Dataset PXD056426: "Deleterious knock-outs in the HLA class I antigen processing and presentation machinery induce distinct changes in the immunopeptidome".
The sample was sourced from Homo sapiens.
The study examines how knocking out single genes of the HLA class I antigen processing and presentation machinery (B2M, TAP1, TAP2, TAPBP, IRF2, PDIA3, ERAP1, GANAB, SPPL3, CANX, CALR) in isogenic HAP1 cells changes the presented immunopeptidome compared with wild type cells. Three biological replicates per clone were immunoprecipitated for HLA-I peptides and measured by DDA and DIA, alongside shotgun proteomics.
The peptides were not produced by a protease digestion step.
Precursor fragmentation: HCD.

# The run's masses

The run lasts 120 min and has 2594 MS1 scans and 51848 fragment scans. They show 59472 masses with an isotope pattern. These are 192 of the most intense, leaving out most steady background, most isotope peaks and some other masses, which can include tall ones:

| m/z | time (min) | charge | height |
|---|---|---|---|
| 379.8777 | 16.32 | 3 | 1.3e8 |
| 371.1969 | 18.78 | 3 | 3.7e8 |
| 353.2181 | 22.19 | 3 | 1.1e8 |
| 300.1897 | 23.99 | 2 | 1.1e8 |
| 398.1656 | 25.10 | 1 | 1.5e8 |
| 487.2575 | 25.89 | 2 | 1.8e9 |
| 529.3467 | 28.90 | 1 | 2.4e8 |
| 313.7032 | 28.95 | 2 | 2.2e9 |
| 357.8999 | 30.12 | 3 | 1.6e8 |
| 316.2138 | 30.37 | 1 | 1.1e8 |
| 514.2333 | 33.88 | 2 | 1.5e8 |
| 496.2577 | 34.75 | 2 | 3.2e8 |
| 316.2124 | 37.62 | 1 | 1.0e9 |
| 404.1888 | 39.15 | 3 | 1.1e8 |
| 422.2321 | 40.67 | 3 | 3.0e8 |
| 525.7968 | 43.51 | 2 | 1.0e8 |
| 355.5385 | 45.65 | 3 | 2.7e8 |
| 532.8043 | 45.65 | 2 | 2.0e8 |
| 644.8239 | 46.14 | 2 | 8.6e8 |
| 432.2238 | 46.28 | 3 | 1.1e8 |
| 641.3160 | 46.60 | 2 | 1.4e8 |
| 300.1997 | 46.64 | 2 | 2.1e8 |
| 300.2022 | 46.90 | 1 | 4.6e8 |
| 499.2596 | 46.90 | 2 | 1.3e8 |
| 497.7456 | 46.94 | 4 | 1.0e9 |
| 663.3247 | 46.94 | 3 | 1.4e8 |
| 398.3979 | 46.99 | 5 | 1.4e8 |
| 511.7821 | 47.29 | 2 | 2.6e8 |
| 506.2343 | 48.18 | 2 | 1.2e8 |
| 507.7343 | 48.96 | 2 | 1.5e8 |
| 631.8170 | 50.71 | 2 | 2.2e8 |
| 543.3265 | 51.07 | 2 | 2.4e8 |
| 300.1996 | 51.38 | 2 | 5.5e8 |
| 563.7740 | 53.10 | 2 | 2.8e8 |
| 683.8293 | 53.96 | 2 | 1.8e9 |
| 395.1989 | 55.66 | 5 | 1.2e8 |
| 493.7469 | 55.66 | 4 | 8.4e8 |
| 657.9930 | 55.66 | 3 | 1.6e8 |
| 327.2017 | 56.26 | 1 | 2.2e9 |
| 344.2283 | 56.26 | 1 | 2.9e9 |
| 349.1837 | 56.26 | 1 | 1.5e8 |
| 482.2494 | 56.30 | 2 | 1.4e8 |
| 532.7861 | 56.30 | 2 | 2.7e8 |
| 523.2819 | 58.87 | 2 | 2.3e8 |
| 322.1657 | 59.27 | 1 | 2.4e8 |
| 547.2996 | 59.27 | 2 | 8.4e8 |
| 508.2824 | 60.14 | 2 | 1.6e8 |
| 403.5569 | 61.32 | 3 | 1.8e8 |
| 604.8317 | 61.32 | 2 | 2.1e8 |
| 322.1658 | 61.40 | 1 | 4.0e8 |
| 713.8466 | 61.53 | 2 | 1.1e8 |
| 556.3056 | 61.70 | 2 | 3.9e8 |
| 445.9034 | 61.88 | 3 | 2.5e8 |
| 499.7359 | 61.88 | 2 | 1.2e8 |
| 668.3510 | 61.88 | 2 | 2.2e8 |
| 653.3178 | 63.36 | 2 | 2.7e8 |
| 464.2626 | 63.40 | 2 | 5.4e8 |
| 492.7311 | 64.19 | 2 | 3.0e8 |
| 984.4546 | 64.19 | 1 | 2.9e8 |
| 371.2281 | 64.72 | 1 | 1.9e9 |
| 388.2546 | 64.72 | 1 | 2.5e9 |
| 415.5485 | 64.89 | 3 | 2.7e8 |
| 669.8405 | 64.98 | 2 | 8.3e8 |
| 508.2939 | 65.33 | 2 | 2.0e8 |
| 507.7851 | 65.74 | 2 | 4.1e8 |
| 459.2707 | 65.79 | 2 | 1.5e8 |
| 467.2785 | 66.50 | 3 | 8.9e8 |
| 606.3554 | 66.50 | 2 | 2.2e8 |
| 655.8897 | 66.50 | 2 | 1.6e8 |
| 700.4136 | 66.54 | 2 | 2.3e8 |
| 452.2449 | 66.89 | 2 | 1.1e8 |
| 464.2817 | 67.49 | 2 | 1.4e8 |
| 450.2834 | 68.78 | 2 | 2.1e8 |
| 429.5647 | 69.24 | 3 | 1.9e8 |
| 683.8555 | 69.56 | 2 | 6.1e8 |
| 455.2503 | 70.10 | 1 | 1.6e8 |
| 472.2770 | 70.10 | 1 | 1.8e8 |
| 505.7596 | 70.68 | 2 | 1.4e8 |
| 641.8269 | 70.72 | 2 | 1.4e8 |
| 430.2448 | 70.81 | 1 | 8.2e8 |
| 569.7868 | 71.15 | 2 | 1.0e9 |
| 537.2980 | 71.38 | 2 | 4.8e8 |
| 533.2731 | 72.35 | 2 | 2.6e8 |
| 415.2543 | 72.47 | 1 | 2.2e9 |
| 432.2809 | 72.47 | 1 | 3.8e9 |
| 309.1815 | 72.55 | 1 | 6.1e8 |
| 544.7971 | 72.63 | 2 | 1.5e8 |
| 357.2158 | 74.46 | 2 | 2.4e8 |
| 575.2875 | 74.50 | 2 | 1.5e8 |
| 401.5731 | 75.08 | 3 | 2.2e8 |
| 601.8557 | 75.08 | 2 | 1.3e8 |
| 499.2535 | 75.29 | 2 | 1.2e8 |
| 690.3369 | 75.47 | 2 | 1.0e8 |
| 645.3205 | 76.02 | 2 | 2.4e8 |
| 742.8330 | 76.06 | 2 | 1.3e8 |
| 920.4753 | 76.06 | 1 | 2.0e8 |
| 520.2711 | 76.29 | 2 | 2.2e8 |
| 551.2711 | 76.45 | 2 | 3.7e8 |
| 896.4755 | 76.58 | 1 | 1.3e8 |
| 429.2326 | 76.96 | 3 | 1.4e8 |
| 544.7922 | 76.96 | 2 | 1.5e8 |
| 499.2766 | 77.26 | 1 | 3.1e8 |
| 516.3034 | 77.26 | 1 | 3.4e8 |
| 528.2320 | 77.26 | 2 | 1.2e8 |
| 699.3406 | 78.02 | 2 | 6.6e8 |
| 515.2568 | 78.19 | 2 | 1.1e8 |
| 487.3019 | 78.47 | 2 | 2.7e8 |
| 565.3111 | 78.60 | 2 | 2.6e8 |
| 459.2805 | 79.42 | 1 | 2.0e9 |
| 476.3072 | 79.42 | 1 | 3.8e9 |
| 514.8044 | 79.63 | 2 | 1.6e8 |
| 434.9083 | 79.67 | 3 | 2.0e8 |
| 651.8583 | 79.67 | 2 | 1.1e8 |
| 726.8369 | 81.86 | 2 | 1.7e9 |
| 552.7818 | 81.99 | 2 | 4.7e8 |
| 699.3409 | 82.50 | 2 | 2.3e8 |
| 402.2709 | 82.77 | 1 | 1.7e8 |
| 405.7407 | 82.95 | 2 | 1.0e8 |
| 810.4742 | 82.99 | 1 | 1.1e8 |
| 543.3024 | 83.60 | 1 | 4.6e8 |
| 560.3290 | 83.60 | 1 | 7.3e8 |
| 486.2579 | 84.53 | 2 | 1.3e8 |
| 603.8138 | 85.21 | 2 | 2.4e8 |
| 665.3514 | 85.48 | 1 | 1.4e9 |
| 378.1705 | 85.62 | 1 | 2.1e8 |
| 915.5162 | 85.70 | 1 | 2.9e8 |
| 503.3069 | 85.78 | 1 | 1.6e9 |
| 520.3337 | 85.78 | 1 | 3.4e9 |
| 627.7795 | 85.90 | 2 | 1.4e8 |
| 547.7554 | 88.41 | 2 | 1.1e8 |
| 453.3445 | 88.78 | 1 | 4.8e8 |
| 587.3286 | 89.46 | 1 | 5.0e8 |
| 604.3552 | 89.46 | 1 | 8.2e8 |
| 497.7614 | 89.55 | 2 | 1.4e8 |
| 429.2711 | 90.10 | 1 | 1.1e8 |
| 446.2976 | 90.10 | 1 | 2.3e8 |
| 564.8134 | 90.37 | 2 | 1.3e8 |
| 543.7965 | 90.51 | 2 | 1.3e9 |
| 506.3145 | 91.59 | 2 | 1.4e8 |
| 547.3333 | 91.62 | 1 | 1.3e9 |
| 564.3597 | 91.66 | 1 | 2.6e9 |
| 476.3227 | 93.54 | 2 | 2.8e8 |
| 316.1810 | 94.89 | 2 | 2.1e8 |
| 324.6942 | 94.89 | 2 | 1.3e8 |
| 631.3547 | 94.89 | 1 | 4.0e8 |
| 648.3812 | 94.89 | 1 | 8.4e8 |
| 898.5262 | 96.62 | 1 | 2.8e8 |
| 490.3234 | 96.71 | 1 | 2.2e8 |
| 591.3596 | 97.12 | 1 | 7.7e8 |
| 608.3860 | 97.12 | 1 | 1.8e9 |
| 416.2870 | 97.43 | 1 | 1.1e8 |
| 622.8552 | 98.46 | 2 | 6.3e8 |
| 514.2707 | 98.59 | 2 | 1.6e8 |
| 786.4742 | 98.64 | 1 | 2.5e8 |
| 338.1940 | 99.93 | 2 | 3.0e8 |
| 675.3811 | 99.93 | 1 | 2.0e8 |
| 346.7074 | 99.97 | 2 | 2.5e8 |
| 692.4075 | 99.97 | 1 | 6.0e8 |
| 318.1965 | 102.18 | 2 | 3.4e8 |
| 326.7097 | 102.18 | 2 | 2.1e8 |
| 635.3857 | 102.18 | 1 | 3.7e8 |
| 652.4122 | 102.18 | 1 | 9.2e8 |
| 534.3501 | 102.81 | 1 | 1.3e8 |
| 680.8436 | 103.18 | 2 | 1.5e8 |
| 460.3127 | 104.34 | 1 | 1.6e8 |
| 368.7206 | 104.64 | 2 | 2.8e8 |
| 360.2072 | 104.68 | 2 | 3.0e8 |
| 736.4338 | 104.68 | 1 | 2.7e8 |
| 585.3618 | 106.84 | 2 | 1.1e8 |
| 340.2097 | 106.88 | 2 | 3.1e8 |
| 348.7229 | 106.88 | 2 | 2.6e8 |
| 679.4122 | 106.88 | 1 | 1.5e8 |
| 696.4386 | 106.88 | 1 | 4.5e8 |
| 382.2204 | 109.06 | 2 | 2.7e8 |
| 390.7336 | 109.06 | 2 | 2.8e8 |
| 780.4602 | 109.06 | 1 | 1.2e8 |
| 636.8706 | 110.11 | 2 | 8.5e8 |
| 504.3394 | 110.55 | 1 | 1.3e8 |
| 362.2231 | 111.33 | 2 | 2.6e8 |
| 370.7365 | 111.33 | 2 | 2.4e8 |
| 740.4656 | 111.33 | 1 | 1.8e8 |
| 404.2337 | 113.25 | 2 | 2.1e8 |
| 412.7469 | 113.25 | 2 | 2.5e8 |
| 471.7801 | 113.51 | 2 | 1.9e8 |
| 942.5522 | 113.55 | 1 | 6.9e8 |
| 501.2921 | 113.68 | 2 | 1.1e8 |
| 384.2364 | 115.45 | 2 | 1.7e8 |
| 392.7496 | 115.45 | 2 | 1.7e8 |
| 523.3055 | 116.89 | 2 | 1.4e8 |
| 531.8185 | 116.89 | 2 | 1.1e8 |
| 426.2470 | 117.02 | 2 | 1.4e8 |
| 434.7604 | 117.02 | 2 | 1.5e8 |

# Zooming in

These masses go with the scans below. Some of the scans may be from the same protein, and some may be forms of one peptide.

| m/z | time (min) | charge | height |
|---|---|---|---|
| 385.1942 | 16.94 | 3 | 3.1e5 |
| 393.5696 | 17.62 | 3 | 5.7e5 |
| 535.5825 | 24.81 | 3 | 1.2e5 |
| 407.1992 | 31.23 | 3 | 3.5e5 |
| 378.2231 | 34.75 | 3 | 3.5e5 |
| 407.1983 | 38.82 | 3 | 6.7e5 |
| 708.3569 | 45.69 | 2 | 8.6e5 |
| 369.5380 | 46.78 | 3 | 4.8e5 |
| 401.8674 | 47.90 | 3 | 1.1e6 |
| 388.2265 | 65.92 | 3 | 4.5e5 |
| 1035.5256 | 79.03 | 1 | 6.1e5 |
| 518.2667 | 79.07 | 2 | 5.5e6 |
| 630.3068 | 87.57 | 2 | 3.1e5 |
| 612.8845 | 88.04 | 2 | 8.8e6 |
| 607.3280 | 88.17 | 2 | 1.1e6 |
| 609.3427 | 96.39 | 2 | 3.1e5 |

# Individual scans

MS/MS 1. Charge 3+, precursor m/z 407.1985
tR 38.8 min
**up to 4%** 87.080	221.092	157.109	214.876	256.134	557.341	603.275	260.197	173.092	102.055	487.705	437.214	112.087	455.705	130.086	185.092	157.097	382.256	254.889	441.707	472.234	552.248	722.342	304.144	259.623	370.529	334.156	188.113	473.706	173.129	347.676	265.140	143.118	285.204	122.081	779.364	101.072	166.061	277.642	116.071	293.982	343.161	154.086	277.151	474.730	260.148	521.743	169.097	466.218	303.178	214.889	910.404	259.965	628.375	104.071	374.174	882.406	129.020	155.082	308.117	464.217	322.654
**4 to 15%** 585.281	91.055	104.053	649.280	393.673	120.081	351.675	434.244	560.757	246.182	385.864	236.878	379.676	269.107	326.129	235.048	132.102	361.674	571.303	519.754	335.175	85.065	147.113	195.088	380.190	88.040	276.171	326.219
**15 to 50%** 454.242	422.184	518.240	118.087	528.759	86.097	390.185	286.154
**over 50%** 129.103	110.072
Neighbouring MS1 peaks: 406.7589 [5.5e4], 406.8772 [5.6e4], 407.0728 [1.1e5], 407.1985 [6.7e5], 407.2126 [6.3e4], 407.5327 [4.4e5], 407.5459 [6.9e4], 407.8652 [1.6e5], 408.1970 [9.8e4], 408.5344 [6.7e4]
Ranking:
1. RM(ox)VDMHGMKV (confidence 0.99)
Protein: Dachshund homolog 2 (DACH2, Q96NX9)
Interpreted peaks: immonium D 88.040; immonium M 104.053; immonium H 110.072; immonium R-NH3 112.087; y1 118.087; y2 246.182; b4^2 259.623; y5-NH3^2 277.642; y5^2 286.154; b2 304.144; internal-MHG 326.129; y6-NH3^2 343.161; y6^2 351.675; precursor-CH4SO^3 385.864; b6^2 393.673; b7^2 422.184; y4 434.244; b4-CH4SO 454.242; b8^2 487.705; b4 518.240; y5 571.303; b5-CH4SO 585.281; b5 649.280; b6-CH4SO 722.342; b7-CH4SO 779.364; b8-CH4SO 910.404

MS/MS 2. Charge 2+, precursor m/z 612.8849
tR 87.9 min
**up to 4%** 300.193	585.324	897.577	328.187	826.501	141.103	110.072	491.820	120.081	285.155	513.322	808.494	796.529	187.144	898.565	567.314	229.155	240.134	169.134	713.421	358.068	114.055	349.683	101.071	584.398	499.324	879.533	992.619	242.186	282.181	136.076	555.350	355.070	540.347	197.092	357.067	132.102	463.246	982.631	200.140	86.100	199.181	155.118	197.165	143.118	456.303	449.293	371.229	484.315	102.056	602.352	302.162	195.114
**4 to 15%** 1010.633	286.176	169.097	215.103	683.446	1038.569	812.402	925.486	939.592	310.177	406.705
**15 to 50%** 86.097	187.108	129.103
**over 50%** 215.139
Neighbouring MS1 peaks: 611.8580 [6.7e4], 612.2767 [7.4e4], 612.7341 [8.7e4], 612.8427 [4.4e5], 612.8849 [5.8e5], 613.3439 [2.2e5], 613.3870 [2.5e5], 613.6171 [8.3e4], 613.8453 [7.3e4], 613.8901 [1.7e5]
Ranking:
1. (ac)-ATLKEKLIAPV (confidence 0.99)
Protein: L-lactate dehydrogenase B chain (LDHB, P07195)
Interpreted peaks: immonium L/I 86.097; immonium E 102.056; b1 114.055; internal-AP-CO 141.103; internal-AP 169.097; a2 187.108; b2-H2O 197.092; b2 215.103; y2 215.139; internal-LK 242.186; internal-IAP 282.181; y3 286.176; a3 300.193; b3-H2O 310.177; b3 328.187; internal-LKE 371.229; y8^2 449.293; internal-EKLI 484.315; internal-LKEK 499.324; b5-H2O 567.314; b5 585.324; b6 713.421; b7-H2O 808.494; b7 826.501; y8 897.577; b8 939.592; a9 982.631; b9-H2O 992.619; b9 1010.633

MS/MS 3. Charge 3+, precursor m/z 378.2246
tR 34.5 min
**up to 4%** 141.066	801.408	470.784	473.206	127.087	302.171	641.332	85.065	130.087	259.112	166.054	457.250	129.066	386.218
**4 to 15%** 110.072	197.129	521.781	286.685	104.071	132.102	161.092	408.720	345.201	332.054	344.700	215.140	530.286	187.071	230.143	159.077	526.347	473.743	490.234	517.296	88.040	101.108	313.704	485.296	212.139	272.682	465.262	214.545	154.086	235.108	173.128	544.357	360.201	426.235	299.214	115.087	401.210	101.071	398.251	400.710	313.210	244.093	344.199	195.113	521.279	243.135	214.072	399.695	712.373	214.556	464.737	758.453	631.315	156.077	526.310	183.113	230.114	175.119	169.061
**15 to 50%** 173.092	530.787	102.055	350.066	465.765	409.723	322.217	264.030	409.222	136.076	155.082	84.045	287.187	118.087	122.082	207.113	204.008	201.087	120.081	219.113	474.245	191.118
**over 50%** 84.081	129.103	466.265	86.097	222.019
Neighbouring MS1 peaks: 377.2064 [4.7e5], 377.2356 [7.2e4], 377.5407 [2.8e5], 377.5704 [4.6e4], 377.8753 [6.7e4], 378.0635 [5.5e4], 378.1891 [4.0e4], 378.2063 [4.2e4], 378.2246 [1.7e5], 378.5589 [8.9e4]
Ranking: no confident match

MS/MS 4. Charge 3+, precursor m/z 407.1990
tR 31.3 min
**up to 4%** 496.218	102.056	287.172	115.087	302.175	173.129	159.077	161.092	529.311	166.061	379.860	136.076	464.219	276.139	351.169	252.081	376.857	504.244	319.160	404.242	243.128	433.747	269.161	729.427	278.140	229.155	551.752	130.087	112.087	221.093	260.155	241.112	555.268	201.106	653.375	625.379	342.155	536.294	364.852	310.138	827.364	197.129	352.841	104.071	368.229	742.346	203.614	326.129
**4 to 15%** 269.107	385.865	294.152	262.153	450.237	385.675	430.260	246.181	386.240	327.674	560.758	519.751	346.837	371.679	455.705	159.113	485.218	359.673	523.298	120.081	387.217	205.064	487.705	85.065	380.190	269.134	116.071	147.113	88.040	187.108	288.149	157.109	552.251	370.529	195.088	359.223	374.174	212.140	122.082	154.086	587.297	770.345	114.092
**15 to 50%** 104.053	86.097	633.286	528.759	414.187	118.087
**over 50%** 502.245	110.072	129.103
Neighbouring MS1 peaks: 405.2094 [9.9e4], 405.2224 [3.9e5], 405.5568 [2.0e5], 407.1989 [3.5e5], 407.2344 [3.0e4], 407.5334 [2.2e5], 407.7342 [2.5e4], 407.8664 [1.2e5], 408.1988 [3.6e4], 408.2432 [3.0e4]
Same precursor as scan 1, but 8 min earlier. A modification may sit on another residue here, which would move the fragments between the two sites. The peaks in common include scan 1's b8^2, y1 and y2.
Ranking:
1. RMVDMHGM(ox)KV (confidence 0.99)
Protein: Dachshund homolog 2 (DACH2, Q96NX9)
Interpreted peaks: immonium D 88.040; immonium M 104.053; immonium H 110.072; immonium R-NH3 112.087; y1 118.087; internal-HG 195.088; internal-GM(ox) 205.064; y2-NH3 229.155; internal-MH-CO 241.112; y2 246.181; a2 260.155; y5-CH4SO^2 262.153; internal-MH 269.107; internal-M(ox)K 276.139; b2 288.149; y5^2 294.152; internal-MHG 326.129; y6-CH4SO^2 327.674; a3 359.223; y6^2 359.673; b6^2 385.675; precursor-CH4SO^3 385.865; y4-CH4SO 386.240; b3 387.217; b7^2 414.187; y4 450.237; b4-NH3 485.218; b8^2 487.705; b4 502.245; y5-CH4SO 523.298; b9^2 551.752; y5 587.297; b5 633.286; a6 742.346; b6 770.345; b7 827.364

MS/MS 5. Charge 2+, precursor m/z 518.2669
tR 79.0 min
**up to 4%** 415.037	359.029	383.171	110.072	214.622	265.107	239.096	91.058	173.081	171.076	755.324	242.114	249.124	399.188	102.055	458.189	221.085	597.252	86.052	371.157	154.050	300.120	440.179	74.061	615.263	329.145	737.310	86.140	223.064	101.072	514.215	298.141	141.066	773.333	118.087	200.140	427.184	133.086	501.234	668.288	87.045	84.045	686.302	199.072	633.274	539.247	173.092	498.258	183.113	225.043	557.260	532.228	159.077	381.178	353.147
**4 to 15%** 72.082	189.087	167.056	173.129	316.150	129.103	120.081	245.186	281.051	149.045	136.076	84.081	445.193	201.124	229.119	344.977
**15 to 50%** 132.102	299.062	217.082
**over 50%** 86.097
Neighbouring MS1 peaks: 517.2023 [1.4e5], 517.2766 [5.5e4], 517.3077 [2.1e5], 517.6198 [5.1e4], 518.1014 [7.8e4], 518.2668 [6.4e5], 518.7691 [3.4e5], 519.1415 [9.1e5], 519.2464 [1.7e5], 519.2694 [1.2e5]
Ranking:
1. SEVESTASIL (confidence 0.99)
Protein: Catenin delta-1 (CTNND1, O60716)
Interpreted peaks: immonium V 72.082; immonium T 74.061; immonium E-H2O 84.045; immonium L/I 86.097; immonium E 102.055; y1 132.102; internal-AS-H2O 141.066; internal-AS 159.077; internal-TA 173.092; internal-SI-CO 173.129; internal-SI-H2O 183.113; a2 189.087; b2-H2O 199.072; internal-SI 201.124; b2 217.082; internal-EV 229.119; y2 245.186; b3-H2O 298.141; b3 316.150; b4-H2O 427.184; b4 445.193; b5-H2O 514.215; b5 532.228; b6-H2O 615.263; b6 633.274; b7-H2O 686.302; b8-H2O 773.333

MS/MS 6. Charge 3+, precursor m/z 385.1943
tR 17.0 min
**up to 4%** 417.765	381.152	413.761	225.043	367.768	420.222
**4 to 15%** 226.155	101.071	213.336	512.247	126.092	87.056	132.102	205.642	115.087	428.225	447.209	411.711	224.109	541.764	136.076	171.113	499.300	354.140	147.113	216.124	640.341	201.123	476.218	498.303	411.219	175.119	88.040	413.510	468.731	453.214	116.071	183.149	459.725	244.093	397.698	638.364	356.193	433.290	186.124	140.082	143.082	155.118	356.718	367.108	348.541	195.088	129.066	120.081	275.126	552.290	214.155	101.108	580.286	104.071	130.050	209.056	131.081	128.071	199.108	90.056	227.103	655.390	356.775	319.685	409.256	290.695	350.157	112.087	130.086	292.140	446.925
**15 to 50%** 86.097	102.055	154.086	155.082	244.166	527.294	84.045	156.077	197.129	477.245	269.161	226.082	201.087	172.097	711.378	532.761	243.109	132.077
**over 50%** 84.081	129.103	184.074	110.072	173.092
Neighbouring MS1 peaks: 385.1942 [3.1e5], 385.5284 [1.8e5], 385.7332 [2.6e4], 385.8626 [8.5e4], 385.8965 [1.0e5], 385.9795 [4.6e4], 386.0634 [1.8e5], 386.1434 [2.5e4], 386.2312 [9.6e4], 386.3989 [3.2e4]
Ranking:
1. AENQAKNEHL (confidence 0.99)
Protein: DNA repair protein XRCC4 (XRCC4, Q13426)
Interpreted peaks: immonium E-H2O 84.045; immonium K-NH3 84.081; immonium L/I 86.097; immonium N 87.056; immonium Q 101.071; immonium K 101.108; immonium E 102.055; immonium H 110.072; y1 132.102; a2 173.092; b2 201.087; y2 269.161; y6^2 356.193; internal-NEH 381.152; y7-H2O^2 411.219; y7-NH3^2 411.711; y7^2 420.222; y8-NH3^2 468.731; y8^2 477.245; y4 512.247; y9-H2O^2 532.761; y9^2 541.764; y5 640.341; y6 711.378

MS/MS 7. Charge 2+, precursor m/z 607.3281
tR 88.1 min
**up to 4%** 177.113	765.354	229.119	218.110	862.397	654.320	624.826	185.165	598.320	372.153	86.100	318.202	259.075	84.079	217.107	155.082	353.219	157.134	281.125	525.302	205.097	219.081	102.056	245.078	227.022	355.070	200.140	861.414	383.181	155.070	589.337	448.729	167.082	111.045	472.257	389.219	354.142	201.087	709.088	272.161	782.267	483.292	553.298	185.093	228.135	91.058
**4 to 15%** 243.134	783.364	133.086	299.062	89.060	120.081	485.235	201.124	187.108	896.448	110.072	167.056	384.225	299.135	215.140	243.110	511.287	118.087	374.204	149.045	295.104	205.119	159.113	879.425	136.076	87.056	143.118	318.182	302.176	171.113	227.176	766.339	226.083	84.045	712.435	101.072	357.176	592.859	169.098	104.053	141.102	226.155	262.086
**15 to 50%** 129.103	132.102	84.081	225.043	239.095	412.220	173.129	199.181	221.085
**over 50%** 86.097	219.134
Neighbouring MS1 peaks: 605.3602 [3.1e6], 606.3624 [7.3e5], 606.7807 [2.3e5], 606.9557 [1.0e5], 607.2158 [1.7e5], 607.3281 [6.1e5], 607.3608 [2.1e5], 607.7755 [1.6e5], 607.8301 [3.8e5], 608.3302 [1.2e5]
Ranking:
1. LENQPSNIVSL (confidence 0.99)
Protein: E3 ubiquitin-protein ligase Topors (TOPORS, Q9NS56)
Interpreted peaks: immonium E-H2O 84.045; immonium L/I 86.097; immonium N 87.056; immonium Q 101.072; immonium E 102.056; y1 132.102; y2-H2O 201.124; a2 215.140; y2 219.134; b2 243.134; internal-PSN-H2O 281.125; internal-PSN 299.135; y3 318.202; internal-ENQ-H2O 354.142; b3 357.176; internal-ENQ 372.153; internal-PSNI 412.220; b4 485.235; internal-PSNIV 511.287; precursor-H2O^2 598.320; b7-H2O 765.354; b7-NH3 766.339; b7 783.364; b8-NH3 879.425; b8 896.448

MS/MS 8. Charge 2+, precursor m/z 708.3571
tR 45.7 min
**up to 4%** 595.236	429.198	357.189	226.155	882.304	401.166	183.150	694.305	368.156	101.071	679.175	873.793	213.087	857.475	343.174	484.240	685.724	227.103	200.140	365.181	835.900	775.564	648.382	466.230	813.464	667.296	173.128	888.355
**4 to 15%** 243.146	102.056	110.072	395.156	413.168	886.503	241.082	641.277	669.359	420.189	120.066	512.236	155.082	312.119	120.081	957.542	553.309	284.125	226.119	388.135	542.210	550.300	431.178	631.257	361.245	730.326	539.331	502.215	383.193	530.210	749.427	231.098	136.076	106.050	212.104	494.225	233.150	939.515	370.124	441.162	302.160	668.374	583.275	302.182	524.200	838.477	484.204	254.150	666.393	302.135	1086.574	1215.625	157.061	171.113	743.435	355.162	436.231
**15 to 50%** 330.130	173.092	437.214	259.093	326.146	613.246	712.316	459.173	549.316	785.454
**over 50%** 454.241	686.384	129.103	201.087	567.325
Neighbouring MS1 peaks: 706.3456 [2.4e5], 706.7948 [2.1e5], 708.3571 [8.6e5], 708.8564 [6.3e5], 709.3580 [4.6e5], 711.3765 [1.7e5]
Ranking:
1. AEEEATVPNNKIT (confidence 0.99)
Protein: L-lactate dehydrogenase B chain (LDHB, P07195)
Interpreted peaks: y1-H2O 102.056; y1 120.066; a2 173.092; b2 201.087; y2 233.150; a3 302.135; b3-H2O 312.119; internal-PNN 326.146; b3 330.130; internal-NNK 357.189; y3 361.245; internal-EEE-H2O 370.124; internal-EEE 388.135; a4 431.178; b4-H2O 441.162; internal-PNNK 454.241; b4 459.173; a5 502.215; b5 530.210; internal-PNNKI 567.325; b11-H2O^2 583.275; b6-H2O 613.246; b6 631.257; y6-H2O 668.374; y6-NH3 669.359; y6 686.384; b7-H2O 712.316; b7 730.326; y7 785.454; y8 886.503; y9 957.542; y10 1086.574; y11 1215.625

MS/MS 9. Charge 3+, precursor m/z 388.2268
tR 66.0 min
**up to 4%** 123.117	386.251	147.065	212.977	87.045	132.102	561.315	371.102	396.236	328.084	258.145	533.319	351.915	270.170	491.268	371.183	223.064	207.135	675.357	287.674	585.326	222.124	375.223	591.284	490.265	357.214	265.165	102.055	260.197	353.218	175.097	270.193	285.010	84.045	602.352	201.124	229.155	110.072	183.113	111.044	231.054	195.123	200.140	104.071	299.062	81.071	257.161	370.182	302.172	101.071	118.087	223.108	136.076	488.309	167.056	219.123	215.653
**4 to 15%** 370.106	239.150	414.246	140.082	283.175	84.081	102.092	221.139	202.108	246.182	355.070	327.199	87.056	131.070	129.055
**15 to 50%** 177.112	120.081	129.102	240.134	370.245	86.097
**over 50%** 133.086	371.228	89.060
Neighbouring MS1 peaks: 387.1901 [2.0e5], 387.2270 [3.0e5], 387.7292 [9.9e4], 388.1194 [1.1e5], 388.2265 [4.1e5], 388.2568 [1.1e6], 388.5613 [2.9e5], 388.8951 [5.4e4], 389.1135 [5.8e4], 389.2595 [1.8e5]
Ranking:
1. RLGSFNLEKV (confidence 0.90)
Protein: DNA repair protein XRCC4 (XRCC4, Q13426)
Interpreted peaks: immonium E-H2O 84.045; immonium K-NH3 84.081; immonium L/I 86.097; immonium N 87.056; immonium E 102.055; y1 118.087; immonium F 120.081; y2-NH3 229.155; y2 246.182; b2 270.193; y3-H2O 357.214; y3 375.223; a4 386.251; b4-H2O 396.236; b4 414.246; y4 488.309; a5 533.319; b5 561.315; y5-NH3 585.326; y5 602.352; b6 675.357

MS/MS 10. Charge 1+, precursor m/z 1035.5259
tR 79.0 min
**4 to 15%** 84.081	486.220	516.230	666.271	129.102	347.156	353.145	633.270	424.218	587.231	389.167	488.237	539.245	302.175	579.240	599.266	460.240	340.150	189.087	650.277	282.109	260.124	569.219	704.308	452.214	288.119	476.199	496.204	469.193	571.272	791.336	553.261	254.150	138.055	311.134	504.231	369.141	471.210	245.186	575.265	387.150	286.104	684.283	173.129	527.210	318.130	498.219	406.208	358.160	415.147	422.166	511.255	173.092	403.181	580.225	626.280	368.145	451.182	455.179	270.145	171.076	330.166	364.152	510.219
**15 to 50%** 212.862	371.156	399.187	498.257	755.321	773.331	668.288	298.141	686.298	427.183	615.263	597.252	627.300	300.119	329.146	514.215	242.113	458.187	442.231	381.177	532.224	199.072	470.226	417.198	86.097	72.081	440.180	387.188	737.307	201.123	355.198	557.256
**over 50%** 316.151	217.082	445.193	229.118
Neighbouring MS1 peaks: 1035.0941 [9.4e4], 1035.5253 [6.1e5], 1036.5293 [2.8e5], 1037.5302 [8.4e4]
Same neutral mass as scan 5, in a different charge state and at about the same time. Shared peaks include that scan's b2, b3, b4, b5, b6 and y2.
Ranking:
1. SEVESTASIL (confidence 0.99)
Protein: Catenin delta-1 (CTNND1, O60716)
Interpreted peaks: immonium V 72.081; immonium L/I 86.097; a2 189.087; b2 217.082; internal-STA-H2O 242.113; y2 245.186; internal-STA 260.124; internal-EST-H2O 300.119; b3 316.151; internal-EST 318.130; internal-EVE-H2O 340.150; internal-STAS 347.156; internal-EVE 358.160; internal-ESTA 389.167; a4 417.198; b4 445.193; a5 504.231; b5-H2O 514.215; b5 532.224; b6-H2O 615.263; b6 633.270; b7-H2O 686.298; b7 704.308; b8-H2O 773.331; b8 791.336

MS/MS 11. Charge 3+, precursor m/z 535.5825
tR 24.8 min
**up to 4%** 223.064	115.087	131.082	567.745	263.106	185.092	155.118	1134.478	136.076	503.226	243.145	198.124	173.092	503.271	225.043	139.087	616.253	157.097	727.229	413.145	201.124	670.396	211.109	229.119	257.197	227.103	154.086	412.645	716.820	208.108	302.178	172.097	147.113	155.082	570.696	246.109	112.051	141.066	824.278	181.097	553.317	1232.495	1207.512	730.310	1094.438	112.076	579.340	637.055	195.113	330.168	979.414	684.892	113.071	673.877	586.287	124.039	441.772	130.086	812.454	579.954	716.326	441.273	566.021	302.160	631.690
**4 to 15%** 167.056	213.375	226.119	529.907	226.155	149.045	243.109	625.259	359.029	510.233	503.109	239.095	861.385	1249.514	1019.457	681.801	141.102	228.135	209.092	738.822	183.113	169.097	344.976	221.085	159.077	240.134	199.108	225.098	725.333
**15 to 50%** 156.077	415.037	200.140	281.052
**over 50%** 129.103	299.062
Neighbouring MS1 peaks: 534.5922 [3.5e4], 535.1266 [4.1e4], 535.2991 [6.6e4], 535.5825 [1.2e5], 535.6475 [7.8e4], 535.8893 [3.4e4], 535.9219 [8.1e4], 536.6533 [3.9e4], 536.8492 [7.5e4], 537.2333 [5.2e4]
Ranking:
1. KNIDDGTSDRPYSH (confidence 0.99)
Protein: Large ribosomal subunit protein eL27 (RPL27, P61353)
Interpreted peaks: b2-H2O^2 113.071; immonium Y 136.076; y1 156.077; y2-H2O 225.098; b2-NH3 226.119; y2 243.109; b2 243.145; internal-GTS 246.109; y5^2 330.168; y4 503.226; y9^2 510.233; precursor-NH3^3 529.907; y10^2 567.745; b5 586.287; y11-H2O^2 616.253; y11^2 625.259; y12^2 681.801; b13-H2O^2 716.326; b13-NH3^2 716.820; b13^2 725.333; y13-NH3^2 730.310; y13^2 738.822; y7 861.385; y9 1019.457; y10 1134.478; y11-NH3 1232.495; y11 1249.514

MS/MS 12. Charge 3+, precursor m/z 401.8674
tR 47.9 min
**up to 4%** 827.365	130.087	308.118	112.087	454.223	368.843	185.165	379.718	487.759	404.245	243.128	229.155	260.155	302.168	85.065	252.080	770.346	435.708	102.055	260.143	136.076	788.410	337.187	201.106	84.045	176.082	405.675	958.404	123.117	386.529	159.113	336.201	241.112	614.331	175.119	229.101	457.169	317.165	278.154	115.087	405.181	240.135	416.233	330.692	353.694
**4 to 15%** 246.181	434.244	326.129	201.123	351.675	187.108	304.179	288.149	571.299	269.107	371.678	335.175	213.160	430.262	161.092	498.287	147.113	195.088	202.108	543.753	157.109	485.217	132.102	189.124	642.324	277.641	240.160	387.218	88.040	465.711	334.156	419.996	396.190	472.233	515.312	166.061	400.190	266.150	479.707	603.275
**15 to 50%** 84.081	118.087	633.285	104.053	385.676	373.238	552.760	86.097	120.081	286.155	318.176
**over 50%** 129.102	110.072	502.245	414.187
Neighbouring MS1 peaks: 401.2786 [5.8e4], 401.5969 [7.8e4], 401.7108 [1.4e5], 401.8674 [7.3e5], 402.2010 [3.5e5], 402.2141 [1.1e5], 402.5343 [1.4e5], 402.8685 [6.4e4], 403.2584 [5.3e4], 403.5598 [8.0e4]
Relative to scan 1, this peptide measures about 15.99 Da lighter. Shared peaks include scan 1's y1, y2, y4, y5, y5^2 and y6^2. Shifted by that mass, divided by the ion's charge: that scan's b2 to 288.149, b4 to 502.245, b5 to 633.285, b6^2 to 385.676, b7^2 to 414.187.
Ranking:
1. RMVDMHGMKV (confidence 0.99)
Protein: Dachshund homolog 2 (DACH2, Q96NX9)
Interpreted peaks: immonium K-NH3 84.081; immonium D 88.040; immonium M 104.053; immonium H 110.072; immonium R-NH3 112.087; y1 118.087; internal-HG 195.088; y2-NH3 229.155; internal-MH-CO 241.112; y2 246.181; internal-MK 260.143; a2 260.155; internal-MH 269.107; y5-NH3^2 277.641; y5^2 286.155; b2 288.149; internal-GMK 317.165; internal-MHG 326.129; y6^2 351.675; b6^2 385.676; b3 387.218; precursor-NH3^3 396.190; b7-H2O^2 405.181; b7-NH3^2 405.675; b7^2 414.187; y4-H2O 416.233; y4 434.244; internal-HGMK 454.223; internal-MHGM 457.169; b8^2 479.707; b4-NH3 485.217; b4 502.245; b9^2 543.753; y5 571.299; b5 633.285; b6 770.346; b7 827.365; b8 958.404

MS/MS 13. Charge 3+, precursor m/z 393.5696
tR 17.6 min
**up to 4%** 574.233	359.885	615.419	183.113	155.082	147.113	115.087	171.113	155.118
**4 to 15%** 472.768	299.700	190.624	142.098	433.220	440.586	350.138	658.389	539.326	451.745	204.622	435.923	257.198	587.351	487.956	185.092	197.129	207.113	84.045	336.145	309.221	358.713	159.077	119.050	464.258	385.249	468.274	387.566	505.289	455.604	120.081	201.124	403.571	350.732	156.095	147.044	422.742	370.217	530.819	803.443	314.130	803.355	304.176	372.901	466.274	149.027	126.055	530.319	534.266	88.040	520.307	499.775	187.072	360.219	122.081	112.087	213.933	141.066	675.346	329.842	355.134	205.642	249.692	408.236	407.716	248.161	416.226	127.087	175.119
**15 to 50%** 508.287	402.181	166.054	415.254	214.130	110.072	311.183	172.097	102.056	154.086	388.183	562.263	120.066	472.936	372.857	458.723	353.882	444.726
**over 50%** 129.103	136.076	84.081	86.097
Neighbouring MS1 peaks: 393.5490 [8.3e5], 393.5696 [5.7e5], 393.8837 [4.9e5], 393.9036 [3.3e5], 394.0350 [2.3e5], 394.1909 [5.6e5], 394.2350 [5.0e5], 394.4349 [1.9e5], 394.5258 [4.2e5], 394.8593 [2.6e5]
Ranking:
1. RFEELKKKT (confidence 0.90)
Protein: IST1 homolog (IST1, P53990)
Interpreted peaks: immonium E-H2O 84.045; immonium K-NH3 84.081; immonium L/I 86.097; y1-H2O 102.056; immonium R-NH3 112.087; y1 120.066; immonium F 120.081; y2 248.161; b2 304.176; y5^2 309.221; precursor-H2O^3 387.566; b3 433.220; b7^2 466.274; b8^2 530.319; b8^2 M+1 530.819; a4 534.266; b4 562.263; b5 675.346; b6 803.443

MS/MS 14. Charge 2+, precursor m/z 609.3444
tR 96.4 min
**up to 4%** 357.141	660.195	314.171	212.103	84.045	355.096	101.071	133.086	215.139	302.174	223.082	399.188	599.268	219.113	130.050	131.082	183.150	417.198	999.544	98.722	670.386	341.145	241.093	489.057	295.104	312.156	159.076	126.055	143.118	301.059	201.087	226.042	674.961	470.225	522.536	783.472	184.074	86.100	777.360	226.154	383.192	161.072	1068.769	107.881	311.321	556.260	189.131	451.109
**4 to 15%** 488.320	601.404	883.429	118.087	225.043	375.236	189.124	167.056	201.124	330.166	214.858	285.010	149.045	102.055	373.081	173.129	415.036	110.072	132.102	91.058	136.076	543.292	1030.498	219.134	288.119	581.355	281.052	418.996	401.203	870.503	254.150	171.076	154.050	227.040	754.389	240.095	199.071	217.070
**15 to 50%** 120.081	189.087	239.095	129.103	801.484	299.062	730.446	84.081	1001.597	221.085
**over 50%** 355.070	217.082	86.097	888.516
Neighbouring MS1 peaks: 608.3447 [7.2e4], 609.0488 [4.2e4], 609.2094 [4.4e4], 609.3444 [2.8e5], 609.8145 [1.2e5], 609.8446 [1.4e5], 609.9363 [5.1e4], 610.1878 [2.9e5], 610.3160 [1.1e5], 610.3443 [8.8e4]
Ranking:
1. SEISAELIRSL (confidence 0.99)
Protein: Conserved oligomeric Golgi complex subunit 4 (COG4, Q9H9E3)
Interpreted peaks: immonium E-H2O 84.045; immonium L/I 86.097; immonium E 102.055; internal-SA-CO 131.082; y1 132.102; internal-SA 159.076; a2 189.087; b2-H2O 199.071; internal-AE 201.087; y2-H2O 201.124; b2 217.082; y2 219.134; internal-SAE 288.119; a3 302.174; b3-H2O 312.156; internal-AEL 314.171; b3 330.166; y3 375.236; b4-H2O 399.188; internal-EISA 401.203; b4 417.198; b5-H2O 470.225; y4 488.320; b6-H2O 599.268; y5 601.404; y6 730.446; y7-H2O 783.472; y7 801.484; y8-H2O 870.503; y8 888.516; b9 999.544; y9 1001.597

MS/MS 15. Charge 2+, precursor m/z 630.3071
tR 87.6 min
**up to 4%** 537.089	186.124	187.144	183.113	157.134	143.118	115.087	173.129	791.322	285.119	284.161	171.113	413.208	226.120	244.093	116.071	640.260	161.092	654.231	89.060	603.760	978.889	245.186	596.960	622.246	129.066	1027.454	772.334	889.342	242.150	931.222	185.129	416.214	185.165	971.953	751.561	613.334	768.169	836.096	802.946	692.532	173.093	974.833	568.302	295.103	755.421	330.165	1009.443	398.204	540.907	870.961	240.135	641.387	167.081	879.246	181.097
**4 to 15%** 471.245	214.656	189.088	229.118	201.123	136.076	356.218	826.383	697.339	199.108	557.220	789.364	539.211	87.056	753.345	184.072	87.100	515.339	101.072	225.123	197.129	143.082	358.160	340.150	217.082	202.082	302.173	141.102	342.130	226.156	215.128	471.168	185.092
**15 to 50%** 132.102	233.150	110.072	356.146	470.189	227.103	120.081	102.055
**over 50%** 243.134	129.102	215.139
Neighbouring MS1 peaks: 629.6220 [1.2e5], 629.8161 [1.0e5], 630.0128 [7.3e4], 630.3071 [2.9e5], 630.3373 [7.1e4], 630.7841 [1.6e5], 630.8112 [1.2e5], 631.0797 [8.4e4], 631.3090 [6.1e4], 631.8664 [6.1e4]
Ranking:
1. LELDPEENSTL (confidence 0.99)
Protein: Exocyst complex component 4 (EXOC4, Q96A65)
Interpreted peaks: immonium N 87.056; immonium E 102.055; y1 132.102; a2 215.139; b2-H2O 225.123; y2 233.150; b2 243.134; y3-H2O 302.173; internal-ELD-H2O 340.150; internal-DPE 342.130; internal-PEE 356.146; b3 356.218; internal-ELD 358.160; y4-H2O 416.214; internal-PEEN 470.189; b4 471.245; internal-PEENS 557.220; b5 568.302; b6 697.339; y7-NH3 772.334; y7 789.364; b7 826.383; b9-H2O 1009.443; b9 1027.454

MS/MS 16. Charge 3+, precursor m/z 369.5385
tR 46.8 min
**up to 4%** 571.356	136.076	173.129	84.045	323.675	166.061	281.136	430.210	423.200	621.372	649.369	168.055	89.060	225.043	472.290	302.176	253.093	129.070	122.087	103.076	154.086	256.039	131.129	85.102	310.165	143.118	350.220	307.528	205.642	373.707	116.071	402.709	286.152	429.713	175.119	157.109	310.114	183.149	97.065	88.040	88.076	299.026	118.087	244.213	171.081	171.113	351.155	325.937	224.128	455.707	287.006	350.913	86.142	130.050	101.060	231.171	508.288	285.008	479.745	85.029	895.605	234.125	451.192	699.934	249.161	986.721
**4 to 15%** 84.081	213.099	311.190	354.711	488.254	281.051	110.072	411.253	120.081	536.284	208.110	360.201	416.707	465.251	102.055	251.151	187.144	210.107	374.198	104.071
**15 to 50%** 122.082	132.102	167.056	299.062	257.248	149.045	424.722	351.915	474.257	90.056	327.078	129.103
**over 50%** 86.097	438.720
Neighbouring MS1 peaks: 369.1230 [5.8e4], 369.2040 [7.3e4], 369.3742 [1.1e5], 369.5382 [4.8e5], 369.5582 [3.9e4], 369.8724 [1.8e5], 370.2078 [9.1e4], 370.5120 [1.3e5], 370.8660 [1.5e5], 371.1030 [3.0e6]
Ranking:
1. REFGRTEVI (confidence 0.98)
Protein: Copine-5 (CPNE5, Q9HCH3) (or a close relative)
Interpreted peaks: immonium E-H2O 84.045; immonium L/I 86.097; immonium E 102.055; immonium F 120.081; y1 132.102; b3-H2O^2 208.110; y2 231.171; b2 286.152; b5^2 323.675; b6^2 374.198; b7-H2O^2 429.713; b7-NH3^2 430.210; b7^2 438.720; b8-NH3^2 479.745; b8^2 488.254

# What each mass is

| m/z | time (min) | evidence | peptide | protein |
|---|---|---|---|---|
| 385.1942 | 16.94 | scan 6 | AENQAKNEHL | XRCC4 |
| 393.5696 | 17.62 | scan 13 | RFEELKKKT | IST1 |
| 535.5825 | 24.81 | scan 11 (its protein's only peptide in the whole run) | KNIDDGTSDRPYSH | RPL27 (rests on one peptide) |
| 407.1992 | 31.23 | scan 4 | RMVDMHGM(ox)KV | DACH2 |
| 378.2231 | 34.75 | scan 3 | not assigned | - |
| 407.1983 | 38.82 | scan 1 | RM(ox)VDMHGMKV | DACH2 |
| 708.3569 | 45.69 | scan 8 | AEEEATVPNNKIT | LDHB |
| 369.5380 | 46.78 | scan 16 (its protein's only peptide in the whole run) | REFGRTEVI | CPNE5 (or a close relative) (rests on one peptide) |
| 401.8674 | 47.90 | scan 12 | RMVDMHGMKV | DACH2 |
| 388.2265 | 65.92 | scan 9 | RLGSFNLEKV | XRCC4 |
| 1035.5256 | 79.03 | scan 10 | SEVESTASIL | CTNND1 |
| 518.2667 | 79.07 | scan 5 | SEVESTASIL | CTNND1 |
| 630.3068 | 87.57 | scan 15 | LELDPEENSTL | EXOC4 |
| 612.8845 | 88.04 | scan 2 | (ac)-ATLKEKLIAPV | LDHB |
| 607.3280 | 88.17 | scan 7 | LENQPSNIVSL | TOPORS |
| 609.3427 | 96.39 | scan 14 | SEISAELIRSL | COG4 |

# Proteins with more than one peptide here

- Scans 2 and 8: 2 peptides of L-lactate dehydrogenase B chain (LDHB, P07195). These scans cover residues 2-25 of its 334 residues.
- Scans 6 and 9: 2 peptides of DNA repair protein XRCC4 (XRCC4, Q13426). These scans cover residues 107-116 and 135-144 of its 336 residues.